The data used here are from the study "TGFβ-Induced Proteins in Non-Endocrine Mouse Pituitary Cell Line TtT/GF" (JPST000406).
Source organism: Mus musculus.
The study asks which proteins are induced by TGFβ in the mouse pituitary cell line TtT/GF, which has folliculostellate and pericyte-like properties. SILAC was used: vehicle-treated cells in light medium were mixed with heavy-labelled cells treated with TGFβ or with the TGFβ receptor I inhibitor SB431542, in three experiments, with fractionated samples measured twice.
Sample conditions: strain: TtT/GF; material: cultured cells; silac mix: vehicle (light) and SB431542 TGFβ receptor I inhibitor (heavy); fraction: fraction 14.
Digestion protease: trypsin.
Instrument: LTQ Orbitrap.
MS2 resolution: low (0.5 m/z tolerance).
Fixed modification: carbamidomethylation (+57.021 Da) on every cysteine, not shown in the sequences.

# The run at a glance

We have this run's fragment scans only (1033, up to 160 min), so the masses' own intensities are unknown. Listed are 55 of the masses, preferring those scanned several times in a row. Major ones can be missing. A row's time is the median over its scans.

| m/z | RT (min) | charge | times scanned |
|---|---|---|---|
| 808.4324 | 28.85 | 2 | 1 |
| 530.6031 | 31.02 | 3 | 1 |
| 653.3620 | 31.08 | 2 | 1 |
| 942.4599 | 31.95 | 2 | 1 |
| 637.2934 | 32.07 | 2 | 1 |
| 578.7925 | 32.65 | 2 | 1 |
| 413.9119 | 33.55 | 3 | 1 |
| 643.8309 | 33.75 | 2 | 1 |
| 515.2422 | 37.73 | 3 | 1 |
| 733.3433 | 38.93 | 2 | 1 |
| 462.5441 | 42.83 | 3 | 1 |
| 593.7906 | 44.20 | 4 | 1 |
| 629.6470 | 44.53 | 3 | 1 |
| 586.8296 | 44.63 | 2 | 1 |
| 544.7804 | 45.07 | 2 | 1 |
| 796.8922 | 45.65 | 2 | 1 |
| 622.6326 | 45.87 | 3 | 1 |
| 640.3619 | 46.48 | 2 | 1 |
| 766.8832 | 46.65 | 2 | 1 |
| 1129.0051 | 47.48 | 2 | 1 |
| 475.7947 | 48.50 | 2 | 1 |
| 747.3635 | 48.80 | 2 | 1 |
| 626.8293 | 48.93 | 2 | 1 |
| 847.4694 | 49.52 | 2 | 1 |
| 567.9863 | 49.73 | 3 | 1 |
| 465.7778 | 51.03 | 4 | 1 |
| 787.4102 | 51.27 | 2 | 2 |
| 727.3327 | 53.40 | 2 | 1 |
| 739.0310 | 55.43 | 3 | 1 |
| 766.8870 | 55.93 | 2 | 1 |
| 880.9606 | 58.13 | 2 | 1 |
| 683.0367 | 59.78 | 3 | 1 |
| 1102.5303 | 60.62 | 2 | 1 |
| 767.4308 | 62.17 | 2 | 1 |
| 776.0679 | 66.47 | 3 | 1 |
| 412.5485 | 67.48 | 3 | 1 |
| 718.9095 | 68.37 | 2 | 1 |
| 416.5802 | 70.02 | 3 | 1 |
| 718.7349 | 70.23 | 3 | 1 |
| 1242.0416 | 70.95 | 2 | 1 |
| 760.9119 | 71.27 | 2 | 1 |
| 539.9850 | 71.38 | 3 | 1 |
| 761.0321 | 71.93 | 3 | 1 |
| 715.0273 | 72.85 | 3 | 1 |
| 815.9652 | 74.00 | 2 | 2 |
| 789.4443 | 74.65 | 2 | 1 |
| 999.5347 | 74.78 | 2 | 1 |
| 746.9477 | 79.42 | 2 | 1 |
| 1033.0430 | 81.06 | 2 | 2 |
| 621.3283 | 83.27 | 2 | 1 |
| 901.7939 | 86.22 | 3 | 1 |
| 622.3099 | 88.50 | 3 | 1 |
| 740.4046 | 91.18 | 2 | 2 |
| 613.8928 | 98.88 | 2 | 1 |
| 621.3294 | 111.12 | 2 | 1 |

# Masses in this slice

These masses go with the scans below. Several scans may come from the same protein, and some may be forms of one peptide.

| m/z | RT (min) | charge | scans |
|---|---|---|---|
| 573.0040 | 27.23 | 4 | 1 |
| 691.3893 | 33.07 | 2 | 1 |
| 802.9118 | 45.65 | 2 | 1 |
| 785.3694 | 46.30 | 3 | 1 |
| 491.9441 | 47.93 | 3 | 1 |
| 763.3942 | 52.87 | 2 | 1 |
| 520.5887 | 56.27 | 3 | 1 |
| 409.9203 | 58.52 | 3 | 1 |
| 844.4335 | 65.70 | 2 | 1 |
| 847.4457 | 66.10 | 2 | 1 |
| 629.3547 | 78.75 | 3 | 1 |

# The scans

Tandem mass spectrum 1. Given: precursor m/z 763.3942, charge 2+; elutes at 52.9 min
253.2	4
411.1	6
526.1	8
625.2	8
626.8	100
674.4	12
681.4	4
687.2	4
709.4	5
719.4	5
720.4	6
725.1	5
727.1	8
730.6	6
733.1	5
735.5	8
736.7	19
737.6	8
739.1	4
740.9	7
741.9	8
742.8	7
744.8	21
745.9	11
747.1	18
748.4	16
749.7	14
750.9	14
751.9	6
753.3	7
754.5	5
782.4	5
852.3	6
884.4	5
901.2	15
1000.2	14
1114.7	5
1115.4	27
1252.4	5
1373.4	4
Candidates: {"SWHDVQVSTAYVK[Label:13C(6)]": "99%"}
What each peak is:
b3	411.1
b4	526.1
b5	625.2
y11²⁺	626.8
y6	674.4
b12²⁺	687.2
b6	753.3
b7	852.3
y8-NH3	884.4
y8	901.2
y10	1115.4
b12	1373.4

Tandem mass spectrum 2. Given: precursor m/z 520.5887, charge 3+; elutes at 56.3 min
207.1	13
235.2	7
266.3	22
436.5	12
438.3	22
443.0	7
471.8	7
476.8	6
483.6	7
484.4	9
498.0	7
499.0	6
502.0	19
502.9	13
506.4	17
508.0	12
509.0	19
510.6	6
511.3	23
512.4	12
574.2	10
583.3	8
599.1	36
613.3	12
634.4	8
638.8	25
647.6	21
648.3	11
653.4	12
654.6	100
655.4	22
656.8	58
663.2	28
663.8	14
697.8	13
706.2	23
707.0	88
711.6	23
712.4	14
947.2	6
Candidates: {"FSQCGHVMFAEIK[Label:13C(6)]": "98%"}
What each peak is:
a2	207.1
b2	235.2
y2	266.3
y12³⁺	471.8
b10²⁺	583.3
y10²⁺	599.1
y5	613.3
b11-H2O²⁺	638.8
b11²⁺	647.6
y11-H2O²⁺	654.6
y11²⁺	663.2
y12²⁺	707.0
b8	947.2

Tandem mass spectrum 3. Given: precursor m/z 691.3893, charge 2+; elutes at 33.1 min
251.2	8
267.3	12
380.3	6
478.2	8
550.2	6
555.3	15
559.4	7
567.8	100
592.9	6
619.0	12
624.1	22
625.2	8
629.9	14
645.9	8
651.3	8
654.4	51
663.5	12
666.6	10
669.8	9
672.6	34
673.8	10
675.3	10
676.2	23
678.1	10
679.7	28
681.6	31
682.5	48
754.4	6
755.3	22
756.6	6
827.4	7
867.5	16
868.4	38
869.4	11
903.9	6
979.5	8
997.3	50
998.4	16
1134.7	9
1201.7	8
Candidates: {"K[Label:13C(6)]LHELTVMQDR[Label:13C(6)]": "99%"}
What each peak is:
y4	555.3
y9²⁺	567.8
y5	654.4
precursor-H2O²⁺	682.5
y6	755.3
b7	827.4
y7	868.4
y7+i	869.4
y8-H2O	979.5
y8	997.3
y8+i	998.4
y9	1134.7
b10	1201.7

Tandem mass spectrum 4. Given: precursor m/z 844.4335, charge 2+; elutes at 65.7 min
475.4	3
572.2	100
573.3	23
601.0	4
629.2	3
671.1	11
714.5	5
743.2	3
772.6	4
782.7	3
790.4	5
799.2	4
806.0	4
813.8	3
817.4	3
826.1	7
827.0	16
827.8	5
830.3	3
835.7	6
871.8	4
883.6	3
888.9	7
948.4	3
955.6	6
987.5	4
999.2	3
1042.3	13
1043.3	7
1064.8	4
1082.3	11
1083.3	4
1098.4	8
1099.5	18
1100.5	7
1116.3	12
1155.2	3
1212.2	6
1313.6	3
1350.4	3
Candidates: {"FNLTGLNEQVPHYR": "99%"}
What each peak is:
y4	572.2
y4+i	573.3
b6-NH3	629.2
y5	671.1
b7-NH3	743.2
y6	799.2
b9-H2O	999.2
y8	1042.3
y8+i	1043.3
b10-H2O	1098.4
b10-NH3	1099.5
b10-NH3+i	1100.5
b10	1116.3
y11	1313.6
b12	1350.4

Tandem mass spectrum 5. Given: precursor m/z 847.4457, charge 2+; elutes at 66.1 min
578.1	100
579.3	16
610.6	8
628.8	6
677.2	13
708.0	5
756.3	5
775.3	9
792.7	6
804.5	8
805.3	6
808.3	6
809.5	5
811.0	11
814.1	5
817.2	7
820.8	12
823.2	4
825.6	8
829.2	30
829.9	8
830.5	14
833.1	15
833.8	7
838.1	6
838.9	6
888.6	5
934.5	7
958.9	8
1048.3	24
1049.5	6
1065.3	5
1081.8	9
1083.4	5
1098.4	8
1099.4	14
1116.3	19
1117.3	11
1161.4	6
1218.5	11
Against scan 4, the neutral mass is about 6.02 Da heavier. Recurring here: that scan's b10. Moved by the same mass: scan 4's y4 to 578.1, y5 to 677.2, y8 to 1048.3.
Candidates: {"FNLTGLNEQVPHYR[Label:13C(6)]": "99%"}
What each peak is:
y4	578.1
y4+i	579.3
y5	677.2
y7	934.5
y8	1048.3
y8+i	1049.5
b10-H2O	1098.4
b10-NH3	1099.4
b10	1116.3
b10+i	1117.3
y9	1161.4
y10	1218.5

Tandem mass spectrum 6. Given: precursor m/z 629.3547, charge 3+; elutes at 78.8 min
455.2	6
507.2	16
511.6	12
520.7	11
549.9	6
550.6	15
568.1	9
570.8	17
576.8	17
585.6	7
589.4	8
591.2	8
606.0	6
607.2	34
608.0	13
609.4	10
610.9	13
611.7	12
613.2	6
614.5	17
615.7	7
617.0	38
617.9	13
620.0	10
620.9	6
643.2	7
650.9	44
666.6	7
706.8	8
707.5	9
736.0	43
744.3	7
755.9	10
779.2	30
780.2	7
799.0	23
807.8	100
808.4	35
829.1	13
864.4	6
Candidates: {"TGIGSGLSLSGIVHPELSR[Label:13C(6)]": "99%"}
What each peak is:
b6-H2O	455.2
y9²⁺	507.2
y17³⁺	576.8
y5-H2O	589.4
y5 or y11²⁺	607.2
y12²⁺	650.9
y13²⁺	707.5
y14²⁺	736.0
y15²⁺	779.2
y16²⁺	807.8
y17²⁺	864.4

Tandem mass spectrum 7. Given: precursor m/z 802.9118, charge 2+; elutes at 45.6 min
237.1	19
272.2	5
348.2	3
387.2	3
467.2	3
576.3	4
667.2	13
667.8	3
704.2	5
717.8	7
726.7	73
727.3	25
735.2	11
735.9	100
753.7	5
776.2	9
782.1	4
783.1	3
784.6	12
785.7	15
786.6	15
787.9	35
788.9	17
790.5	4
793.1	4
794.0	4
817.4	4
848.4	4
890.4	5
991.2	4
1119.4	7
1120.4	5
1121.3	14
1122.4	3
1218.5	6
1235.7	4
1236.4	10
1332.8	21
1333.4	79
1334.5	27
Candidates: {"K[Label:13C(6)]HPDSSVNFAEFSK[Label:13C(6)]": "99%"}
What each peak is:
b2	272.2
y3	387.2
b4-NH3	467.2
y12²⁺	667.2
b13²⁺ or y13-H2O²⁺	726.7
y13²⁺	735.9
precursor-H2O²⁺	794.0
y7	848.4
y10	1121.3
y10+i	1122.4
y11	1236.4
y12	1333.4
y12+i	1334.5

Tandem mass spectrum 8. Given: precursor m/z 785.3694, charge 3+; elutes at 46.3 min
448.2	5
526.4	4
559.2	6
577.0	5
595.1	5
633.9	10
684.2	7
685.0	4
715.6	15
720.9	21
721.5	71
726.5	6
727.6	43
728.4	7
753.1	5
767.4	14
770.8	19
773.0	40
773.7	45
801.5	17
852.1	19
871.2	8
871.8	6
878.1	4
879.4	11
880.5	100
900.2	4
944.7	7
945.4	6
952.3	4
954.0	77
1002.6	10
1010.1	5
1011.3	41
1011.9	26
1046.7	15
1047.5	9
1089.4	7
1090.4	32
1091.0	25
Candidates: {"SSSADFGTFSTSQSHQTASTVSK[Label:13C(6)]": "99%"}
What each peak is:
b5	448.2
y10²⁺	526.4
b6	595.1
y12²⁺	633.9
y13²⁺	684.2
y21³⁺ or y14²⁺	727.6
b8	753.1
y15²⁺	801.5
y16²⁺	852.1
b17²⁺	879.4
y17²⁺	880.5
b9	900.2
y18²⁺	954.0
y19-H2O²⁺	1002.6
y19²⁺	1011.3
y20²⁺	1047.5
y21²⁺	1090.4

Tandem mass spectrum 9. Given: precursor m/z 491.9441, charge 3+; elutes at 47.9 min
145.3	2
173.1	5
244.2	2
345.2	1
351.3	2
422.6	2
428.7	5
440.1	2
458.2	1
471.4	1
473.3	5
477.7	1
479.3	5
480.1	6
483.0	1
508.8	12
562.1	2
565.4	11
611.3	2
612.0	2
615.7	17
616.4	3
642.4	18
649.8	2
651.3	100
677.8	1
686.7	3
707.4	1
Candidates: {"TAATIATHDLQAVR[Label:13C(6)]": "99%"}
What each peak is:
b2	173.1
y8²⁺	473.3
y4	479.3
y9²⁺	508.8
y10²⁺	565.4
y11²⁺	615.7
y12-H2O²⁺	642.4
y12²⁺	651.3

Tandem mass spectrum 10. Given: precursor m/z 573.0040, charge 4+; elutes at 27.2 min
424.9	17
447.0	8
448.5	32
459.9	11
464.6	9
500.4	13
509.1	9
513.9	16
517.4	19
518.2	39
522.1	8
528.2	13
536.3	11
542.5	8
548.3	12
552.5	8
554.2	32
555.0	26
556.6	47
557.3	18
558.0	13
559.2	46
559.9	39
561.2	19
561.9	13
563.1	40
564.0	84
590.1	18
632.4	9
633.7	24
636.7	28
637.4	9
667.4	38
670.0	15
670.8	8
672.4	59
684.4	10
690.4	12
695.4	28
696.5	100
Candidates: {"DSSTMSHTVACGGGGDHSHQVR[Label:13C(6)]": "99%"}
What each peak is:
b5	522.1
y11²⁺	556.6
y5	632.4
y19³⁺	667.4
y13²⁺	672.4
y20³⁺	696.5

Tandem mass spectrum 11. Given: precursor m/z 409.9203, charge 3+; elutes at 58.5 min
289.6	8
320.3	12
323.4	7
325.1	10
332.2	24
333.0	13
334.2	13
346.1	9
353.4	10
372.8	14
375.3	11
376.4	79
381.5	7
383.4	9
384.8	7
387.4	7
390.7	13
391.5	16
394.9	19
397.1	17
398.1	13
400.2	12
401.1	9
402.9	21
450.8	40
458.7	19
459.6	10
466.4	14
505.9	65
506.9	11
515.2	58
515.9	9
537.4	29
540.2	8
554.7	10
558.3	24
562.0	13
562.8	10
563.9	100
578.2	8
Candidates: {"TPLHEIALSIK[Label:13C(6)]": "99%"}
What each peak is:
b5²⁺	289.6
y3	353.4
y10³⁺	376.4
y4	466.4
y9²⁺	515.2
y5	537.4
y10²⁺	563.9

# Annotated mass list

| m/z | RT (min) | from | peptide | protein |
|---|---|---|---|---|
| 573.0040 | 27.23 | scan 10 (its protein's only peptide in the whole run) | DSSTMSHTVACGGGGDHSHQVR[Label:13C(6)] | Prkci (rests on one peptide) |
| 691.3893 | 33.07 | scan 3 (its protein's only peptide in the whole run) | K[Label:13C(6)]LHELTVMQDR[Label:13C(6)] | Kif5b (rests on one peptide) |
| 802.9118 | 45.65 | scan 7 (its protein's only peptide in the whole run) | K[Label:13C(6)]HPDSSVNFAEFSK[Label:13C(6)] | Hmgb2 (rests on one peptide) |
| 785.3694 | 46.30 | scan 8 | SSSADFGTFSTSQSHQTASTVSK[Label:13C(6)] | Agfg1 |
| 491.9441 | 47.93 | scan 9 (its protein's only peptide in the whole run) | TAATIATHDLQAVR[Label:13C(6)] | Lrrc47 (rests on one peptide) |
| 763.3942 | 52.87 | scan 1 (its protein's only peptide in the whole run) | SWHDVQVSTAYVK[Label:13C(6)] | Tpd52l2 (rests on one peptide) |
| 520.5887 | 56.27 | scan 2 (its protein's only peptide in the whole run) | FSQCGHVMFAEIK[Label:13C(6)] | Myef2 (rests on one peptide) |
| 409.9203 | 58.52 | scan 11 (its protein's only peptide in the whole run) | TPLHEIALSIK[Label:13C(6)] | Dhx9 (rests on one peptide) |
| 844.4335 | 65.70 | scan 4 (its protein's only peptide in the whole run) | FNLTGLNEQVPHYR | Csnk2b (rests on one peptide) |
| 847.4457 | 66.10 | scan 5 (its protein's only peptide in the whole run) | FNLTGLNEQVPHYR[Label:13C(6)] | Csnk2b (rests on one peptide) |
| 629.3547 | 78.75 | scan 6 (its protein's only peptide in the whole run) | TGIGSGLSLSGIVHPELSR[Label:13C(6)] | Acadvl (rests on one peptide) |